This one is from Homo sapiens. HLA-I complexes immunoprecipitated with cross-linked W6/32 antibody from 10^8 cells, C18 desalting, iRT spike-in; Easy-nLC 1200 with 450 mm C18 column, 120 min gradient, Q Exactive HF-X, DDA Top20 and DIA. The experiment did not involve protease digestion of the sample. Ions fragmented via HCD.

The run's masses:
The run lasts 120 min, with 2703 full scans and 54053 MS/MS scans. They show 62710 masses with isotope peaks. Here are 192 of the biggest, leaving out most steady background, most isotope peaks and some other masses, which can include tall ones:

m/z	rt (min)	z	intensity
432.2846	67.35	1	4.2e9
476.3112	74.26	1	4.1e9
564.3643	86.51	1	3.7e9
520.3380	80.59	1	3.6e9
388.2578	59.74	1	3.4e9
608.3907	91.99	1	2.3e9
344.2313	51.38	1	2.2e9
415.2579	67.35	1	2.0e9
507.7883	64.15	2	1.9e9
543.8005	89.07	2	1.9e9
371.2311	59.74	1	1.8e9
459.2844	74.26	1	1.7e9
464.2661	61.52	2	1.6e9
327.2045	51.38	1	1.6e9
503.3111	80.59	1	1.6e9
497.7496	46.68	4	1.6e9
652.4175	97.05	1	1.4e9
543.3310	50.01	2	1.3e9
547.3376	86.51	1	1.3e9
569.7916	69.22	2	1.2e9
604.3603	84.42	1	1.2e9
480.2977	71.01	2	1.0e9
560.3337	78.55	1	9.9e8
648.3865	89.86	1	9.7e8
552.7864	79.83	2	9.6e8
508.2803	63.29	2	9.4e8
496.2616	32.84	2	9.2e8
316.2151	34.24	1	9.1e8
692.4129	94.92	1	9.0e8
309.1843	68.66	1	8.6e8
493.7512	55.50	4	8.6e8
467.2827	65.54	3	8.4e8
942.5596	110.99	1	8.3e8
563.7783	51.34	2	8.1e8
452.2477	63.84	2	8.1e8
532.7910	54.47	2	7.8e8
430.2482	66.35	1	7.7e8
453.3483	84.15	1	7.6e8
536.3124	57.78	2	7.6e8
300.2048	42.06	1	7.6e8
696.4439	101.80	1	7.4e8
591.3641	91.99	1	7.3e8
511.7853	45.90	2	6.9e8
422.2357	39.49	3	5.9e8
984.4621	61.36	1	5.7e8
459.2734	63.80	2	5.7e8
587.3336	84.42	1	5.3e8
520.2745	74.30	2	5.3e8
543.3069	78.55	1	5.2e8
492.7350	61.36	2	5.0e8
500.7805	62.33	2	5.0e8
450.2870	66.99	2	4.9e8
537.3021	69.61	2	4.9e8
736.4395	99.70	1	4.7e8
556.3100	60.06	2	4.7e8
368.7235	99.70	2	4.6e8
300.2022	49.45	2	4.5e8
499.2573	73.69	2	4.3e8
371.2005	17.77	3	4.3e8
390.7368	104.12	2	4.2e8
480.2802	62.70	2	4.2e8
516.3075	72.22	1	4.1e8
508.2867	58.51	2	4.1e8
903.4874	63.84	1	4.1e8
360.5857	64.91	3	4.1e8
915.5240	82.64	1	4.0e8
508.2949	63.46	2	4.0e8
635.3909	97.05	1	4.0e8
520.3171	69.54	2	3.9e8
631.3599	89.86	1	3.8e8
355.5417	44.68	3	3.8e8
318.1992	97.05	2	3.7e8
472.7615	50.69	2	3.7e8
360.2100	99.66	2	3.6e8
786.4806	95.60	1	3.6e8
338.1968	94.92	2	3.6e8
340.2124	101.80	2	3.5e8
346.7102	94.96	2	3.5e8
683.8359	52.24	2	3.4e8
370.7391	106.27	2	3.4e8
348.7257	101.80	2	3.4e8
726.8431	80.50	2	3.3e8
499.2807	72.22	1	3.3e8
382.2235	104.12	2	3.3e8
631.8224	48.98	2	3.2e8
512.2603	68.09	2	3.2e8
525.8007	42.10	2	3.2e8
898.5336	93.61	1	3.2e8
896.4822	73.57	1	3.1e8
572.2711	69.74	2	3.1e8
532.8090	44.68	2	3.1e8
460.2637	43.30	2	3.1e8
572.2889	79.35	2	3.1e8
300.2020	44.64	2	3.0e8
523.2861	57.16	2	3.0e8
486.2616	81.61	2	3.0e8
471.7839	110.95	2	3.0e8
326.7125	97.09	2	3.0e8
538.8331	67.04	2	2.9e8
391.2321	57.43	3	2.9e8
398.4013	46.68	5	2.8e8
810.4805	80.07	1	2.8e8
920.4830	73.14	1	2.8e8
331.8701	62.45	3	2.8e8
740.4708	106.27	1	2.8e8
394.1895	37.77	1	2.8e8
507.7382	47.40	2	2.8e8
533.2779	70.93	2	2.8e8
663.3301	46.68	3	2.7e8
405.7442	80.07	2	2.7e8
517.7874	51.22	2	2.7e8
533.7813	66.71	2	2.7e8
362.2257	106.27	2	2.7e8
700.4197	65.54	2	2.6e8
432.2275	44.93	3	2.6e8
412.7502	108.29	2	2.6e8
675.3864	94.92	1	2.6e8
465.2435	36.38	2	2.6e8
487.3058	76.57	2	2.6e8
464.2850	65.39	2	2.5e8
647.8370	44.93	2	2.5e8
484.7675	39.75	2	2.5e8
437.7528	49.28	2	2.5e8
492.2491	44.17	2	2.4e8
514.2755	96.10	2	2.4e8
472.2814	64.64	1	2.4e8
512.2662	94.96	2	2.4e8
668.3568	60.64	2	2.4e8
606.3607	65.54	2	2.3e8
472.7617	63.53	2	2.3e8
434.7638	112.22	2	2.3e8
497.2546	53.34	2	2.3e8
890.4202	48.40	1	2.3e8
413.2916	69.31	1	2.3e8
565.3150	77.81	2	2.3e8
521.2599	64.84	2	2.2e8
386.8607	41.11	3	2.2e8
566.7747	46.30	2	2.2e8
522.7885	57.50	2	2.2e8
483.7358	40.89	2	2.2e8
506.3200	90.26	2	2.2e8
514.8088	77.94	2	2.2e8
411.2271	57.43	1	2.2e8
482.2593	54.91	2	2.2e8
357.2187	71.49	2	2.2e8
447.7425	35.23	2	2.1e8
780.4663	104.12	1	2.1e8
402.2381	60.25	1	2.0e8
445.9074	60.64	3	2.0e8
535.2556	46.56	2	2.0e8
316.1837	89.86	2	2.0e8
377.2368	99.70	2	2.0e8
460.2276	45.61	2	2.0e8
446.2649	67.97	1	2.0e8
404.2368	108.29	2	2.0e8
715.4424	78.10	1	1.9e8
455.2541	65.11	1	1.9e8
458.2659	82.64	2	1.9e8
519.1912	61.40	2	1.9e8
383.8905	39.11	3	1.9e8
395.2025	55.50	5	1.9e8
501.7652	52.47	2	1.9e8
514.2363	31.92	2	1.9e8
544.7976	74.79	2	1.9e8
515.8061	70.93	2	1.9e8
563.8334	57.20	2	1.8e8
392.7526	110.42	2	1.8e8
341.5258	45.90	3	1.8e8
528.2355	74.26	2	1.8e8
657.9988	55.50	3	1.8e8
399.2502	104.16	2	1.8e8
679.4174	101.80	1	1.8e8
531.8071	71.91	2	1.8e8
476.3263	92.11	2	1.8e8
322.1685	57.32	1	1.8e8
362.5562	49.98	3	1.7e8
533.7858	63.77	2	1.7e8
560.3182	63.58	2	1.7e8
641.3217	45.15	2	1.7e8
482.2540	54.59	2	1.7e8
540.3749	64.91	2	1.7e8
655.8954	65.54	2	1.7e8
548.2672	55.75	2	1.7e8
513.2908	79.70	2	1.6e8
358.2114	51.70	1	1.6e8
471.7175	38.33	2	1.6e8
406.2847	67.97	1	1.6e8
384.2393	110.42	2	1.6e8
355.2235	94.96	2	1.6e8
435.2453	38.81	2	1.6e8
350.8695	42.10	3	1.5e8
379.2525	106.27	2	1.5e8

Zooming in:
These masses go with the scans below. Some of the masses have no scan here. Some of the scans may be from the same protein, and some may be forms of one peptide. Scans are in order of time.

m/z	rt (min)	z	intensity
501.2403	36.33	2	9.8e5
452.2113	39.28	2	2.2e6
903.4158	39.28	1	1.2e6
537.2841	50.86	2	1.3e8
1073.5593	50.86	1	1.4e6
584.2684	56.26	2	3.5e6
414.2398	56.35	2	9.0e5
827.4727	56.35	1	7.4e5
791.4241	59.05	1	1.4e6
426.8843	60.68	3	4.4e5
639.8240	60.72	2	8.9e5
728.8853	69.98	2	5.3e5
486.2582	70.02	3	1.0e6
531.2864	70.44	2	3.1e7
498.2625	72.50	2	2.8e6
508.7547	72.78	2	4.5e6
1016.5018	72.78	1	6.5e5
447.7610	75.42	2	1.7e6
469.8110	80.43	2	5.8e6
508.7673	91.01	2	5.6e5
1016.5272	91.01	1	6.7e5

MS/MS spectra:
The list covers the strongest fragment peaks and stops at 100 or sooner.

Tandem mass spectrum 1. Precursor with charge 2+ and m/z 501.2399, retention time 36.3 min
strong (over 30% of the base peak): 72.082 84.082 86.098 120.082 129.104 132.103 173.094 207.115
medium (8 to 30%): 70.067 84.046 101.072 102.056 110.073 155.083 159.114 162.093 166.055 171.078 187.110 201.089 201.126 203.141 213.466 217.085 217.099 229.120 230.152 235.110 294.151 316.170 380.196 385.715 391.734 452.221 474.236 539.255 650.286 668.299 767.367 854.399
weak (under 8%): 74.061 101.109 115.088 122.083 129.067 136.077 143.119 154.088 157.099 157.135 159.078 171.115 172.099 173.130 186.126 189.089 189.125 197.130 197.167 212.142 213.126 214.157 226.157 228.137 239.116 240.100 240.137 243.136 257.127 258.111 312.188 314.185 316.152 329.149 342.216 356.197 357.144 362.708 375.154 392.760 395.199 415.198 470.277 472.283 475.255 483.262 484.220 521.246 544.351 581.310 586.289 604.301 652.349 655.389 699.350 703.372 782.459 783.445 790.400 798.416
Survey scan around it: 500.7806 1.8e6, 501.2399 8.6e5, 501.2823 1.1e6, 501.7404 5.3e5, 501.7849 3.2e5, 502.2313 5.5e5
Peaks accounted for: 166.055: y1; 294.151: y2; 395.199: y3; 452.221: y4; 539.255: y5; 668.299: y6; 767.367: y7; 854.399: y8; 235.110: b2; 230.152: y2-CH4SO; 475.255: y5-CH4SO; 521.246: y5-H2O; 604.301: y6-CH4SO; 650.286: y6-H2O; 703.372: y7-CH4SO; 790.400: y8-CH4SO; 217.099: b2-H2O; 316.170: b3-H2O; 207.115: a2; 316.152: internal SVE; 375.154: internal ESGT; 72.082: imm(V); 74.061: imm(T); 84.046: imm(E-H2O); 84.082: imm(K-NH3); 101.109: imm(K); 102.056: imm(E); 120.082: imm(F)
First choice: FSVESGTKM(ox)
Posterior probability: 99%
From: Zinc finger protein 638 (ZNF638, Q14966)

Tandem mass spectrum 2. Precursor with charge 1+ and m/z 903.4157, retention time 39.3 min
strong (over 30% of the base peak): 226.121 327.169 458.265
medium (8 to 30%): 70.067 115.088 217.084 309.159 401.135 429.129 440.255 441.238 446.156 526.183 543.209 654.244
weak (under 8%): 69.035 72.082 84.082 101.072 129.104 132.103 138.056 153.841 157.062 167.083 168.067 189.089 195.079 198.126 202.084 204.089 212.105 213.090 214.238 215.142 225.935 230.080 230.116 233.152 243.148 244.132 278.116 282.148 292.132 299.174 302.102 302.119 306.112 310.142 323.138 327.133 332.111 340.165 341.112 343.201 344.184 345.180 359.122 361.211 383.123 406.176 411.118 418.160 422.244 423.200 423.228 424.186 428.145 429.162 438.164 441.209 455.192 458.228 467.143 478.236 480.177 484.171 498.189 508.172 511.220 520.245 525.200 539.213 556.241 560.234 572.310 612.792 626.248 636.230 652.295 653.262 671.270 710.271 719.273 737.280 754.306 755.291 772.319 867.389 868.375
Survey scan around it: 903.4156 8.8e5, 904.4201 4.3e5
Peaks accounted for: 132.103: y1; 233.152: y2; 361.211: y3; 458.265: y4; 572.310: y5; 217.084: b2; 332.111: b3; 446.156: b4; 543.209: b5; 671.270: b6; 772.319: b7; 215.142: y2-H2O; 343.201: y3-H2O; 440.255: y4-H2O; 441.238: y4-NH3; 428.145: b4-H2O; 429.129: b4-NH3; 525.200: b5-H2O; 526.183: b5-NH3; 653.262: b6-H2O; 654.244: b6-NH3; 754.306: b7-H2O; 755.291: b7-NH3; 189.089: a2; 418.160: a4; 198.126: internal PQ-CO; 202.084: internal DN-CO; 212.105: internal NP; 226.121: internal PQ; 230.080: internal DN; 230.116: internal QT; 309.159: internal PQT-H2O; 327.133: internal DNP; 327.169: internal PQT; 340.165: internal NPQ; 341.112: internal EDN-H2O; 359.122: internal EDN; 441.209: internal NPQT; 455.192: internal DNPQ; 70.067: imm(P); 101.072: imm(Q)
First choice: SEDNPQTL
Posterior probability: 99%
From: Nucleolar RNA helicase 2 (DDX21, Q9NR30) (or a close relative)

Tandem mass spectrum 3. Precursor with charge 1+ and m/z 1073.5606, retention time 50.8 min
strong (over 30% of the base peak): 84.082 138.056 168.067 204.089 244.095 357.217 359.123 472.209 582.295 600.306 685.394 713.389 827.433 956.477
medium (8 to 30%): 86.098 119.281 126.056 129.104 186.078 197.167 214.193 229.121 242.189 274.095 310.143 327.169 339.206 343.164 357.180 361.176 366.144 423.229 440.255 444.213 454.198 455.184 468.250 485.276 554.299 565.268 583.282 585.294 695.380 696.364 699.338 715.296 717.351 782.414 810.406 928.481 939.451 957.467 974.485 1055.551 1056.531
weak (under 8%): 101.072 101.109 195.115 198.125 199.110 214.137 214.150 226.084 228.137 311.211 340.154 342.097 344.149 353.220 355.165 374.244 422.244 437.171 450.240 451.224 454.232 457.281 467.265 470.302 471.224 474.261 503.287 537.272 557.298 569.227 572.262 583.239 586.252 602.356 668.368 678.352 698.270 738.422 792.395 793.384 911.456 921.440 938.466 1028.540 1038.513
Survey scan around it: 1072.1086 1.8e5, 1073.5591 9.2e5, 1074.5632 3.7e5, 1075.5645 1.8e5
Peaks accounted for: 361.176: y3; 474.261: y4; 717.351: y6; 242.189: b2; 357.217: b3; 485.276: b4; 600.306: b5; 713.389: b6; 827.433: b7; 956.477: b8; 229.121: y2-H2O; 343.164: y3-H2O; 572.262: y5-NH3; 699.338: y6-H2O; 467.265: b4-H2O; 468.250: b4-NH3; 582.295: b5-H2O; 583.282: b5-NH3; 695.380: b6-H2O; 696.364: b6-NH3; 810.406: b7-NH3; 938.466: b8-H2O; 939.451: b8-NH3; 101.109: a1; 214.193: a2; 457.281: a4; 685.394: a6; 928.481: a8; 1055.551: precursor-H2O; 1056.531: precursor-NH3; 357.180: internal LDQ; 359.123: internal DQD; 471.224: internal QDLN; 472.209: internal LDQD; 84.082: imm(K-NH3); 86.098: imm(L/I); 101.072: imm(Q); 957.467: b8 isotope
First choice: KLDQDLNEV
Posterior probability: 99%
From: Structural maintenance of chromosomes protein 3 (SMC3, Q9UQE7)

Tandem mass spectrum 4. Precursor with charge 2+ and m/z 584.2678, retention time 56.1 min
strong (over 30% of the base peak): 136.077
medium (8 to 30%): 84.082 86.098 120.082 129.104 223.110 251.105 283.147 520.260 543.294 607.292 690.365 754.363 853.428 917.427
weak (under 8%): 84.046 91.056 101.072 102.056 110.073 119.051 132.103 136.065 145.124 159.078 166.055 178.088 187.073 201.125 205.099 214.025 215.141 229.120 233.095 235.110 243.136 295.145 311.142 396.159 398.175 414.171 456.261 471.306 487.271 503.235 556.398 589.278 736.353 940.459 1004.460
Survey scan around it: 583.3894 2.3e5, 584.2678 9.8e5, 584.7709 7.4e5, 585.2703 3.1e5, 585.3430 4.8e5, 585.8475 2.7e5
Peaks accounted for: 166.055: y1; 520.260: y4; 607.292: y5; 754.363: y6; 917.427: y7; 1004.460: y8; 251.105: b2; 414.171: b3; 102.056: y1-CH4SO; 456.261: y4-CH4SO; 503.235: y4-NH3; 543.294: y5-CH4SO; 589.278: y5-H2O; 295.145: y5-H2O^2+; 690.365: y6-CH4SO; 736.353: y6-H2O; 853.428: y7-CH4SO; 940.459: y8-CH4SO; 233.095: b2-H2O; 396.159: b3-H2O; 223.110: a2; 235.110: internal FS; 283.147: internal YF-CO; 311.142: internal YF; 398.175: internal SYF; 120.082: imm(F); 136.077: imm(Y)
First choice: YSYFSPRTM(ox)
Posterior probability: 99%
From: Condensin complex subunit 2 (NCAPH, Q15003)

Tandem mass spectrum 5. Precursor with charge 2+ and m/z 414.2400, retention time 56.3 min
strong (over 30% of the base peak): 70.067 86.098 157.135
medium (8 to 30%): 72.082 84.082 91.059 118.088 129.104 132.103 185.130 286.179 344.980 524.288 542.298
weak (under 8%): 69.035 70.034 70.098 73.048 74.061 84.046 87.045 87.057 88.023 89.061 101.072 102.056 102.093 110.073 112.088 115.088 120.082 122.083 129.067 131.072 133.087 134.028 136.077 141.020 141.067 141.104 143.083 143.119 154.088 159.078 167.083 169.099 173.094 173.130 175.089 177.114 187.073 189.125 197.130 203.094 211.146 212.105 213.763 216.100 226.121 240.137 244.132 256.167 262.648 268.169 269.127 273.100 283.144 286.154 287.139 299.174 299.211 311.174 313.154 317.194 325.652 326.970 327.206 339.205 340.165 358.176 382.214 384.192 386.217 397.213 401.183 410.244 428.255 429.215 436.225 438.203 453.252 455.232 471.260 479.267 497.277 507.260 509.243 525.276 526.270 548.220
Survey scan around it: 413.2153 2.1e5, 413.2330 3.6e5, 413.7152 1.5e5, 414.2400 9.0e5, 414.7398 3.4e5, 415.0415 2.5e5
Peaks accounted for: 118.088: y1; 189.125: y2; 286.179: y3; 185.130: b2; 256.167: b3; 327.206: b4; 428.255: b5; 542.298: b6; 268.169: y3-H2O; 382.214: y4-H2O; 410.244: b5-H2O; 524.288: b6-H2O; 525.276: b6-NH3; 157.135: a2; 299.211: a4; 115.088: internal AA-CO; 141.104: internal PA-CO; 143.083: internal AA; 169.099: internal PA; 173.094: internal AT; 212.105: internal NP; 216.100: internal TN; 226.121: internal AAT-H2O; 244.132: internal AAT; 269.127: internal ATN-H2O; 283.144: internal NPA; 287.139: internal ATN; 313.154: internal TNP; 358.176: internal AATN; 384.192: internal ATNP; 70.067: imm(P); 72.082: imm(V); 74.061: imm(T); 86.098: imm(L/I); 87.057: imm(N)
First choice: ALAATNPAV
Posterior probability: 99%
From: Cytoskeleton-associated protein 5 (CKAP5, Q14008)

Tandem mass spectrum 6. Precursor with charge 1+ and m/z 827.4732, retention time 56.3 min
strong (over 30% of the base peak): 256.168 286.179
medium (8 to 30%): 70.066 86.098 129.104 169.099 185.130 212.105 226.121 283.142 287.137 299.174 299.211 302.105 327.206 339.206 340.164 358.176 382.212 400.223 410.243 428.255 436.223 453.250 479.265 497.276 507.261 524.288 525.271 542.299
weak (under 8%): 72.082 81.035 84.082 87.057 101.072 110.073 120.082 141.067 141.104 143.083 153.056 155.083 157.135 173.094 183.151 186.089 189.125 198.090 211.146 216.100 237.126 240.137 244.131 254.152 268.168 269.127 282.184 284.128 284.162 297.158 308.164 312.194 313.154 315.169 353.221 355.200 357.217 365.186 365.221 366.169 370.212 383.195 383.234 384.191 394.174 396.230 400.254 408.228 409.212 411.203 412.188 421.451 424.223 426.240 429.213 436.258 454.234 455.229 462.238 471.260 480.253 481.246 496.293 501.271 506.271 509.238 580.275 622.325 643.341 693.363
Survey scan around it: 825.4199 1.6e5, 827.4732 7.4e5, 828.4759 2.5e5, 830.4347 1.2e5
Same neutral mass as scan 5, at another charge and at about the same time. Shared peaks include scan 5's b2, b3, b4, b5, b6, y2 and y3.
Peaks accounted for: 189.125: y2; 286.179: y3; 400.223: y4; 501.271: y5; 643.341: y7; 185.130: b2; 256.168: b3; 327.206: b4; 428.255: b5; 542.299: b6; 268.168: y3-H2O; 382.212: y4-H2O; 383.195: y4-NH3; 410.243: b5-H2O; 524.288: b6-H2O; 525.271: b6-NH3; 622.325: b7-NH3; 693.363: b8-NH3; 157.135: a2; 299.211: a4; 400.254: a5; 141.104: internal PA-CO; 143.083: internal AA; 155.083: internal AT-H2O; 169.099: internal PA; 173.094: internal AT; 198.090: internal TN-H2O; 212.105: internal NP; 216.100: internal TN; 226.121: internal AAT-H2O; 244.131: internal AAT; 269.127: internal ATN-H2O; 283.142: internal NPA; 287.137: internal ATN; 313.154: internal TNP; 357.217: internal LAAT; 358.176: internal AATN; 384.191: internal ATNP; 70.066: imm(P); 72.082: imm(V); 86.098: imm(L/I); 87.057: imm(N)
First choice: ALAATNPAV
Posterior probability: 99%
From: Cytoskeleton-associated protein 5 (CKAP5, Q14008)

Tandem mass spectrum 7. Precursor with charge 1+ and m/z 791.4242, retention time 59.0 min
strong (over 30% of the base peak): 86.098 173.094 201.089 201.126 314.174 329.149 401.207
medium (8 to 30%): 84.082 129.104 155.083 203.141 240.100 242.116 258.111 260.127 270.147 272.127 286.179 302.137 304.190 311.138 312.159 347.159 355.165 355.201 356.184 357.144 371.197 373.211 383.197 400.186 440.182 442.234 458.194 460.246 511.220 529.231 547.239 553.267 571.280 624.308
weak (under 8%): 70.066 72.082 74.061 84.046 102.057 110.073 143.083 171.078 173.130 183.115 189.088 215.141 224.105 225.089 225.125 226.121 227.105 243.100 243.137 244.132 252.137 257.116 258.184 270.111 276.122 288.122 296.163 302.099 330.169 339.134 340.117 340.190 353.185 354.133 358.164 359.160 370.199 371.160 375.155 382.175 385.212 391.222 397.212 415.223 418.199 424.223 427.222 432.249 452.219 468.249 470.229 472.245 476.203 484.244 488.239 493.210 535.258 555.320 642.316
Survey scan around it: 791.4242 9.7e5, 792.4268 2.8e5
Peaks accounted for: 203.141: y2; 304.190: y3; 391.222: y4; 201.089: b2; 314.174: b3; 401.207: b4; 488.239: b5; 373.211: y4-H2O; 460.246: y5-H2O; 383.197: b4-H2O; 470.229: b5-H2O; 571.280: b6-H2O; 642.316: b7-H2O; 173.094: a2; 286.179: a3; 242.116: internal STA-H2O; 258.111: internal SST-H2O; 260.127: internal STA; 276.122: internal SST; 312.159: internal EIS-H2O; 330.169: internal EIS; 347.159: internal SSTA; 74.061: imm(T); 84.046: imm(E-H2O); 86.098: imm(L/I); 102.057: imm(E)
First choice: AEISSTAL
Posterior probability: 99%
From: Inositol hexakisphosphate and diphosphoinositol-pentakisphosphate kinase 2 (PPIP5K2, O43314)

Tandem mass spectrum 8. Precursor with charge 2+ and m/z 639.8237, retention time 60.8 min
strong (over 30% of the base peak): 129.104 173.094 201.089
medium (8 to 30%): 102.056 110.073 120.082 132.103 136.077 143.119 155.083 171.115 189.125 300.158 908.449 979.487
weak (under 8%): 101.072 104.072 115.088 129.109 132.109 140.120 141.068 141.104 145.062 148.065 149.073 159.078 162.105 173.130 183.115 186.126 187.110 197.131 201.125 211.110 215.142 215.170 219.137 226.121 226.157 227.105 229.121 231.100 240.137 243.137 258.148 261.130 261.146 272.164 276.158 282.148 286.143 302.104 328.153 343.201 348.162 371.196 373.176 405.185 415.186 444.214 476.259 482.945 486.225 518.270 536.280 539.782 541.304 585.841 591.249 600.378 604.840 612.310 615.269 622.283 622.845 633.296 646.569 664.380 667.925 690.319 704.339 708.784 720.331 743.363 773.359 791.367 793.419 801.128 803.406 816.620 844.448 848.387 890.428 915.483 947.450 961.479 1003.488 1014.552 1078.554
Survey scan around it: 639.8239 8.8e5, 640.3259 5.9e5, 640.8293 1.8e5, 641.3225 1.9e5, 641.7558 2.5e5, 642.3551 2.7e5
Peaks accounted for: 132.103: y1; 189.125: y2; 276.158: y3; 536.280: y5; 664.380: y6; 793.419: y7; 908.449: y8; 979.487: y9; 1078.554: y10; 539.782: y10^2+; 201.089: b2; 300.158: b3; 371.196: b4; 486.225: b5; 615.269: b6; 743.363: b7; 1003.488: b9; 171.115: y2-H2O; 258.148: y3-H2O; 518.270: y5-H2O; 600.378: y6-CH4SO; 844.448: y8-CH4SO; 915.483: y9-CH4SO; 961.479: y9-H2O; 1014.552: y10-CH4SO; 282.148: b3-H2O; 173.094: a2; 272.164: a3; 343.201: a4; 145.062: internal SG; 173.130: internal LS-CO; 183.115: internal LS-H2O; 201.125: internal LS; 211.110: internal EV-H2O; 229.121: internal EV; 261.130: internal M(ox)L; 286.143: internal VAD; 348.162: internal M(ox)LS; 373.176: internal DEK; 405.185: internal EKM(ox); 415.186: internal EVAD; 444.214: internal ADEK; 476.259: internal KM(ox)LS; 102.056: imm(E)
First choice: AEVADEKM(ox)LSGL
Posterior probability: 99%
From: Condensin complex subunit 2 (NCAPH, Q15003)

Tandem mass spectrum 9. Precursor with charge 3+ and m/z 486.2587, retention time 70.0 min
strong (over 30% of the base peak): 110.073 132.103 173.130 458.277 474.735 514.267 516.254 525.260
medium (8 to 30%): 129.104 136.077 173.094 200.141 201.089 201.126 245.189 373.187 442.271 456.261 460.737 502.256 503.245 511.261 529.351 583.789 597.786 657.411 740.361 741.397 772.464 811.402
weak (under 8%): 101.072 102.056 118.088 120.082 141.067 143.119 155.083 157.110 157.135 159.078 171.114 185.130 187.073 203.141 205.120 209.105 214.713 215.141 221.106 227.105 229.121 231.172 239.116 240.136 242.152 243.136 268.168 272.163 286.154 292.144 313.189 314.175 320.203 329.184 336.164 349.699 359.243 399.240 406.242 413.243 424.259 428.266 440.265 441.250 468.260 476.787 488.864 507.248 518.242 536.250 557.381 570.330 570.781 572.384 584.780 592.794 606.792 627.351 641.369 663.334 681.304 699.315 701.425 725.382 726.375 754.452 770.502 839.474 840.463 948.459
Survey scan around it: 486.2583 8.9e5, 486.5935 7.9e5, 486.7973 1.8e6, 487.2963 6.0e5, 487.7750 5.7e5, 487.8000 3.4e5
Peaks accounted for: 132.103: y1; 245.189: y2; 286.154: b2; 399.240: b3; 514.267: b4; 740.361: b6; 811.402: b7; 948.459: b8; 474.735: b8^2+; 525.260: b9^2+; 606.792: b10^2+; 663.334: b11^2+; 516.254: b9-H2O^2+; 597.786: b10-H2O^2+; 536.250: internal PEAHT; 699.315: internal PEAHTY; 102.056: imm(E); 110.073: imm(H); 136.077: imm(Y)
First choice: RELDPEAHTYIL
Posterior probability: 99%
From: Melanoma-associated antigen E1 (MAGEE1, Q9HCI5)

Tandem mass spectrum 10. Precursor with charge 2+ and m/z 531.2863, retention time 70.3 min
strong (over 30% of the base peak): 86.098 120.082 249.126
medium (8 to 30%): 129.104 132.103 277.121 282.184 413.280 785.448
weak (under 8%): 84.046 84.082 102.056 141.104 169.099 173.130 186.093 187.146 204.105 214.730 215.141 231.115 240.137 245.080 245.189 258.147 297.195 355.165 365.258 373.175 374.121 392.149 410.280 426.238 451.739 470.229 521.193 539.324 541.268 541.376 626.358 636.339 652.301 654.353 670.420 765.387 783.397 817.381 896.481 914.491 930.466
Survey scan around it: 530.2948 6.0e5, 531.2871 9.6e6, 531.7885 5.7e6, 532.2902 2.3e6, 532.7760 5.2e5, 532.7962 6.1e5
Peaks accounted for: 132.103: y1; 245.189: y2; 413.280: y4; 541.376: y5; 670.420: y6; 785.448: y7; 914.491: y8; 277.121: b2; 392.149: b3; 521.193: b4; 817.381: b7; 930.466: b8; 896.481: y8-H2O; 249.126: a2; 141.104: internal PA-CO; 169.099: internal PA; 240.137: internal EK-H2O; 245.080: internal ED; 258.147: internal EK; 282.184: internal PAL; 297.195: internal KPA; 355.165: internal DEK-H2O; 373.175: internal DEK; 374.121: internal EDE; 410.280: internal KPAL; 426.238: internal EKPA; 470.229: internal DEKP; 84.046: imm(E-H2O); 84.082: imm(K-NH3); 86.098: imm(L/I); 102.056: imm(E); 120.082: imm(F)
First choice: FEDEKPALL
Posterior probability: 99%
From: Cytoskeleton-associated protein 5 (CKAP5, Q14008)

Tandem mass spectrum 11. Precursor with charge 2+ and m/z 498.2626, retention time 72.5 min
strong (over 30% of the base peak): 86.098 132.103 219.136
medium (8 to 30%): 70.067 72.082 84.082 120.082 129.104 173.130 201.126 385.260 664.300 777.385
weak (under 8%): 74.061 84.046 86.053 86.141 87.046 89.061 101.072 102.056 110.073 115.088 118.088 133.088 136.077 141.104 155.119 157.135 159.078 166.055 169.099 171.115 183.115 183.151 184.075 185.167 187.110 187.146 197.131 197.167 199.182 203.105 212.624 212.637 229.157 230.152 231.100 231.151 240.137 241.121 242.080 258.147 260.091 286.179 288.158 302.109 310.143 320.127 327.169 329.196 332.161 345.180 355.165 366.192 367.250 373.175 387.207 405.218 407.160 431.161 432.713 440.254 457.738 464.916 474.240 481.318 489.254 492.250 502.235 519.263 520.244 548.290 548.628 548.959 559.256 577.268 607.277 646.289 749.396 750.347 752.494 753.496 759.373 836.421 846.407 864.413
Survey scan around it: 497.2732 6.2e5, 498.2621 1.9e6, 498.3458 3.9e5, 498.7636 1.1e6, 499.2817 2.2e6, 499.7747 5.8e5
Peaks accounted for: 132.103: y1; 219.136: y2; 258.147: b2; 405.218: b3; 577.268: b5; 664.300: b6; 777.385: b7; 864.413: b8; 432.713: b8^2+; 201.126: y2-H2O; 240.137: b2-H2O; 241.121: b2-NH3; 387.207: b3-H2O; 559.256: b5-H2O; 646.289: b6-H2O; 759.373: b7-H2O; 846.407: b8-H2O; 230.152: a2; 749.396: a7; 836.421: a8; 489.254: precursor-H2O^2+; 242.080: internal GDS-H2O; 260.091: internal GDS; 288.158: internal SLS; 320.127: internal FGD; 373.175: internal GDSL; 407.160: internal FGDS; 84.046: imm(E-H2O); 84.082: imm(K-NH3); 86.098: imm(L/I); 102.056: imm(E); 120.082: imm(F)
First choice: KEFGDSLSL
Posterior probability: 99%
From: Signal recognition particle subunit SRP68 (SRP68, Q9UHB9)

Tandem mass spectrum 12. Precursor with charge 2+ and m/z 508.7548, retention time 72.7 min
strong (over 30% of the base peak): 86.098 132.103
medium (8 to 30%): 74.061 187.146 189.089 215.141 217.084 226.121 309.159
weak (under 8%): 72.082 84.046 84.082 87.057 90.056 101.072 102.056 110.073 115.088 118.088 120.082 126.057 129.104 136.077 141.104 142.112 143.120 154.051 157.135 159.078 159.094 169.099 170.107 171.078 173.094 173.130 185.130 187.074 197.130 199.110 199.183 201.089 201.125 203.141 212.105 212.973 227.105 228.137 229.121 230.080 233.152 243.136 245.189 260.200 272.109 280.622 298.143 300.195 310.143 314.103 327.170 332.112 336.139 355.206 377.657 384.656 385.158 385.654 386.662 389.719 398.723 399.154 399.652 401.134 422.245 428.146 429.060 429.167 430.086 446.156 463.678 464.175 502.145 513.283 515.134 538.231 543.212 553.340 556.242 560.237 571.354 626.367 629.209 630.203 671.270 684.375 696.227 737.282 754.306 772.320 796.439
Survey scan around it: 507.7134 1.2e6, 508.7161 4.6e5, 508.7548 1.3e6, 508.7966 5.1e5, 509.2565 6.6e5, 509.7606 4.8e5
Against scan 2, the neutral mass is about 113.09 Da heavier. Recurring here: scan 2's b2, b3, b4, b5, b6, b7 and y1. Moved by the same mass: scan 2's y4 to 571.354 (y5 here).
Peaks accounted for: 132.103: y1; 245.189: y2; 571.354: y5; 217.084: b2; 332.112: b3; 446.156: b4; 543.212: b5; 671.270: b6; 772.320: b7; 553.340: y5-H2O; 314.103: b3-H2O; 428.146: b4-H2O; 754.306: b7-H2O; 189.089: a2; 187.146: internal TL-CO; 197.130: internal TL-H2O; 212.105: internal NP; 215.141: internal TL; 226.121: internal PQ; 230.080: internal DN; 309.159: internal PQT-H2O; 327.170: internal PQT; 74.061: imm(T); 84.046: imm(E-H2O); 86.098: imm(L/I); 87.057: imm(N); 101.072: imm(Q); 102.056: imm(E)
First choice: SEDNPQTLL
Posterior probability: 99%
From: Nucleolar RNA helicase 2 (DDX21, Q9NR30) (or a close relative)

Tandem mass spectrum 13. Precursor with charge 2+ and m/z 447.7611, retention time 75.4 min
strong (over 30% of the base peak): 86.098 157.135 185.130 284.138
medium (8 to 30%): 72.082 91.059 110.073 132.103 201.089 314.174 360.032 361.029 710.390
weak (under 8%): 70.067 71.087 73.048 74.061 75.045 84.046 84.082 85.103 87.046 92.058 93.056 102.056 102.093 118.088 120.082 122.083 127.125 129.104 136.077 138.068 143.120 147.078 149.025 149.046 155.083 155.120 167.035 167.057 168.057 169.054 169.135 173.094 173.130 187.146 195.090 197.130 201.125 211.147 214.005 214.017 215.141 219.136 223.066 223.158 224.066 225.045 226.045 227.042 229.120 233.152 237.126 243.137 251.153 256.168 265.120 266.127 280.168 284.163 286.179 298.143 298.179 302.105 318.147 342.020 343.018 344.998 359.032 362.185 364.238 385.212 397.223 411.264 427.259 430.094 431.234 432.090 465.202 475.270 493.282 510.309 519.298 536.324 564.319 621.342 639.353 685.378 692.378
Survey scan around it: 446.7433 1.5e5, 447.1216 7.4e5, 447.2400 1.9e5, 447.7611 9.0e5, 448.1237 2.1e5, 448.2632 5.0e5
Peaks accounted for: 147.078: y2; 284.138: y3; 397.223: y4; 510.309: y5; 639.353: y6; 710.390: y7; 185.130: b2; 256.168: b3; 385.212: b4; 266.127: y3-H2O; 621.342: y6-H2O; 692.378: y7-H2O; 157.135: a2; 173.094: internal AE-CO; 195.090: internal HG; 201.089: internal AE; 215.141: internal EL-CO; 223.158: internal LH-CO; 243.137: internal EL; 251.153: internal LH; 314.174: internal LAE; 364.238: internal LLH; 427.259: internal LAEL; 493.282: internal ELLH; 84.046: imm(E-H2O); 86.098: imm(L/I); 102.056: imm(E); 110.073: imm(H)
First choice: ALAELLHGA
Posterior probability: 99%
From: Seizure 6-like protein 2 (SEZ6L2, Q6UXD5)

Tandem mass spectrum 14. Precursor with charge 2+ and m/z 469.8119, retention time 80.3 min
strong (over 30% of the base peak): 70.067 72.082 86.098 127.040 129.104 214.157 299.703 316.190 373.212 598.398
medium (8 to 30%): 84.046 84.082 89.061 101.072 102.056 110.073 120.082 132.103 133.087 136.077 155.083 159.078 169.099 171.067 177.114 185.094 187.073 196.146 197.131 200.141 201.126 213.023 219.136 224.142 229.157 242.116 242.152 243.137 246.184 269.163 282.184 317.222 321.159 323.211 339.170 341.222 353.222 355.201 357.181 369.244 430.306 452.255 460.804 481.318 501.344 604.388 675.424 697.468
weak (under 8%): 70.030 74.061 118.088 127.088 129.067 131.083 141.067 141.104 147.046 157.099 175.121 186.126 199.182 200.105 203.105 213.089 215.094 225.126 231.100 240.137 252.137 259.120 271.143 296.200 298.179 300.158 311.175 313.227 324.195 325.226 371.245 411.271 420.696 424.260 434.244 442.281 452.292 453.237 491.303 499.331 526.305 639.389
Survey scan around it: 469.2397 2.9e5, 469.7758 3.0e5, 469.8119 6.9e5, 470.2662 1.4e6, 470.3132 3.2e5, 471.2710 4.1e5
Peaks accounted for: 118.088: y1; 246.184: y2; 317.222: y3; 430.306: y4; 501.344: y5; 598.398: y6; 299.703: y6^2+; 697.468: y7; 242.152: b2; 341.222: b3; 411.271: b8^2+; 229.157: y2-NH3; 224.142: b2-H2O; 225.126: b2-NH3; 323.211: b3-H2O; 324.195: b3-NH3; 491.303: b5-H2O; 604.388: b6-H2O; 675.424: b7-H2O; 101.072: a1; 214.157: a2; 313.227: a3; 460.804: precursor-H2O^2+; 282.184: internal PAL; 353.222: internal PALA; 481.318: internal PALAK; 70.067: imm(P); 72.082: imm(V); 84.046: imm(Q-NH3); 84.082: imm(K-NH3); 86.098: imm(L/I)
First choice: QLVPALAKV
Posterior probability: 99%
From: Protein phosphatase EYA3 (EYA3, Q99504)

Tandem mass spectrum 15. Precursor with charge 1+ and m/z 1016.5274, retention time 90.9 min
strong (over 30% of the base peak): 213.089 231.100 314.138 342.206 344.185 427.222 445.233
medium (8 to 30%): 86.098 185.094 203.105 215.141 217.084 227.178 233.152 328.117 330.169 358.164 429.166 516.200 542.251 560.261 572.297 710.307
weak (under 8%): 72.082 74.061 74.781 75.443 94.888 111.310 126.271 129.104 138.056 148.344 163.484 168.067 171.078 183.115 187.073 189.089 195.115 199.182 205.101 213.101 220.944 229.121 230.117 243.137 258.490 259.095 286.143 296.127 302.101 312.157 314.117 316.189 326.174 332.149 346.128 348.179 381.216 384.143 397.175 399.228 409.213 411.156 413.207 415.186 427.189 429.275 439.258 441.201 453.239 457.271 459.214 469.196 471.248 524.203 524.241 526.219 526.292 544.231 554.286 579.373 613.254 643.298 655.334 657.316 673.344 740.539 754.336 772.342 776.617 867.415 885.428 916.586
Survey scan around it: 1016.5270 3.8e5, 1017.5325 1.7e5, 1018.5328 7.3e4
Peaks accounted for: 233.152: y2; 348.179: y3; 445.233: y4; 560.261: y5; 673.344: y6; 231.100: b2; 344.185: b3; 457.271: b4; 572.297: b5; 885.428: b8; 215.141: y2-H2O; 330.169: y3-H2O; 427.222: y4-H2O; 542.251: y5-H2O; 655.334: y6-H2O; 439.258: b4-H2O; 554.286: b5-H2O; 867.415: b8-H2O; 74.061: a1; 203.105: a2; 316.189: a3; 429.275: a4; 185.094: internal DP-CO; 189.089: internal DT-CO; 199.182: internal IL-CO; 213.089: internal DP; 217.084: internal DT; 227.178: internal IL; 229.121: internal LD; 243.137: internal EI; 296.127: internal PDT-H2O; 314.138: internal PDT; 326.174: internal LDP; 328.117: internal DPD; 342.206: internal ILD; 429.166: internal DPDT; 441.201: internal LDPD; 471.248: internal EILD; 86.098: imm(L/I)
First choice: TEILDPDTL
Posterior probability: 99%
From: PHD finger protein 3 (PHF3, Q92576)

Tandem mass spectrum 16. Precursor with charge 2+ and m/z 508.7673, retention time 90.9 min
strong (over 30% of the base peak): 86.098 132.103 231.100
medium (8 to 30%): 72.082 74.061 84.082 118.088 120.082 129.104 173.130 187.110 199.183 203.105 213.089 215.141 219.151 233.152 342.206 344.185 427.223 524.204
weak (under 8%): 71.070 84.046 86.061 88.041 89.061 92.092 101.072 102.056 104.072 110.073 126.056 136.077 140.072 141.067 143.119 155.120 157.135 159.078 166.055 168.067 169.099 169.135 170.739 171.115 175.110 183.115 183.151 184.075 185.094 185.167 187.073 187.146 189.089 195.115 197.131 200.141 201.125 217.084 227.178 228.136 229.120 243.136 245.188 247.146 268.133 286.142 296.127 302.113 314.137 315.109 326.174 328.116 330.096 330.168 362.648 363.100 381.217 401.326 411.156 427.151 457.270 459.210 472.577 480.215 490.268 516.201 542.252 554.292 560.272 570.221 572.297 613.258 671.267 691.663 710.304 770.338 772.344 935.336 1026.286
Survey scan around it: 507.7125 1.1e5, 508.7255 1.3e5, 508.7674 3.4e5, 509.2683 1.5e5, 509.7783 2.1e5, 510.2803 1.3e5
The same neutral mass as scan 15, at another charge and at about the same time. Shared peaks include that scan's b2, b3, b4, b5 and y2.
Peaks accounted for: 132.103: y1; 233.152: y2; 231.100: b2; 344.185: b3; 457.270: b4; 572.297: b5; 215.141: y2-H2O; 330.168: y3-H2O; 427.223: y4-H2O; 542.252: y5-H2O; 213.089: b2-H2O; 326.174: b3-H2O; 554.292: b5-H2O; 74.061: a1; 203.105: a2; 189.089: internal DT-CO; 199.183: internal IL-CO; 201.125: internal LD-CO; 217.084: internal DT; 227.178: internal IL; 229.120: internal LD; 243.136: internal EI; 296.127: internal PDT-H2O; 314.137: internal PDT; 328.116: internal DPD; 342.206: internal ILD; 84.046: imm(E-H2O); 86.098: imm(L/I); 88.041: imm(D); 102.056: imm(E)
First choice: TEILDPDTL
Posterior probability: 99%
From: PHD finger protein 3 (PHF3, Q92576)

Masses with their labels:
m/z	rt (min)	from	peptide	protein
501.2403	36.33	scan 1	FSVESGTKM(ox)	ZNF638
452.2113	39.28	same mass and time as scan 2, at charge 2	SEDNPQTL	DDX21 (or a close relative)
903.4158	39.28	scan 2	SEDNPQTL	DDX21 (or a close relative)
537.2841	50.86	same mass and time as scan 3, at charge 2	KLDQDLNEV	SMC3
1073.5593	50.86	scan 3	KLDQDLNEV	SMC3
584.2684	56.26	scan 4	YSYFSPRTM(ox)	NCAPH
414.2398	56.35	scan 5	ALAATNPAV	CKAP5
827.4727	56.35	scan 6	ALAATNPAV	CKAP5
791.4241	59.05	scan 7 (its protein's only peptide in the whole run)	AEISSTAL	PPIP5K2 (rests on one peptide)
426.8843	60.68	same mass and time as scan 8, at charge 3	AEVADEKM(ox)LSGL	NCAPH
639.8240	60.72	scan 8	AEVADEKM(ox)LSGL	NCAPH
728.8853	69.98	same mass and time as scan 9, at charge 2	RELDPEAHTYIL	MAGEE1
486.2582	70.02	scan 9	RELDPEAHTYIL	MAGEE1
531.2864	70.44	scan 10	FEDEKPALL	CKAP5
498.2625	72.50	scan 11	KEFGDSLSL	SRP68
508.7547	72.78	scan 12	SEDNPQTLL	DDX21 (or a close relative)
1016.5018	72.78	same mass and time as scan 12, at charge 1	SEDNPQTLL	DDX21 (or a close relative)
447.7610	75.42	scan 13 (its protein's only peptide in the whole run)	ALAELLHGA	SEZ6L2 (rests on one peptide)
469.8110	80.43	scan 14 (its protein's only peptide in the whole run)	QLVPALAKV	EYA3 (rests on one peptide)
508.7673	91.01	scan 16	TEILDPDTL	PHF3
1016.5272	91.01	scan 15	TEILDPDTL	PHF3

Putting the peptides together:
- Scans 2 and 12: 2 peptides of Nucleolar RNA helicase 2 (DDX21, Q9NR30). These scans cover residues 365-373 of its 783 residues. Each could also come from a close relative.
- Scans 4 and 8: 2 peptides of Condensin complex subunit 2 (NCAPH, Q15003). These scans cover residues 428-436 and 679-690 of its 741 residues.
- Scans 5, 6 and 10: 2 peptides of Cytoskeleton-associated protein 5 (CKAP5, Q14008). These scans cover residues 763-771 and 794-802 of its 2032 residues.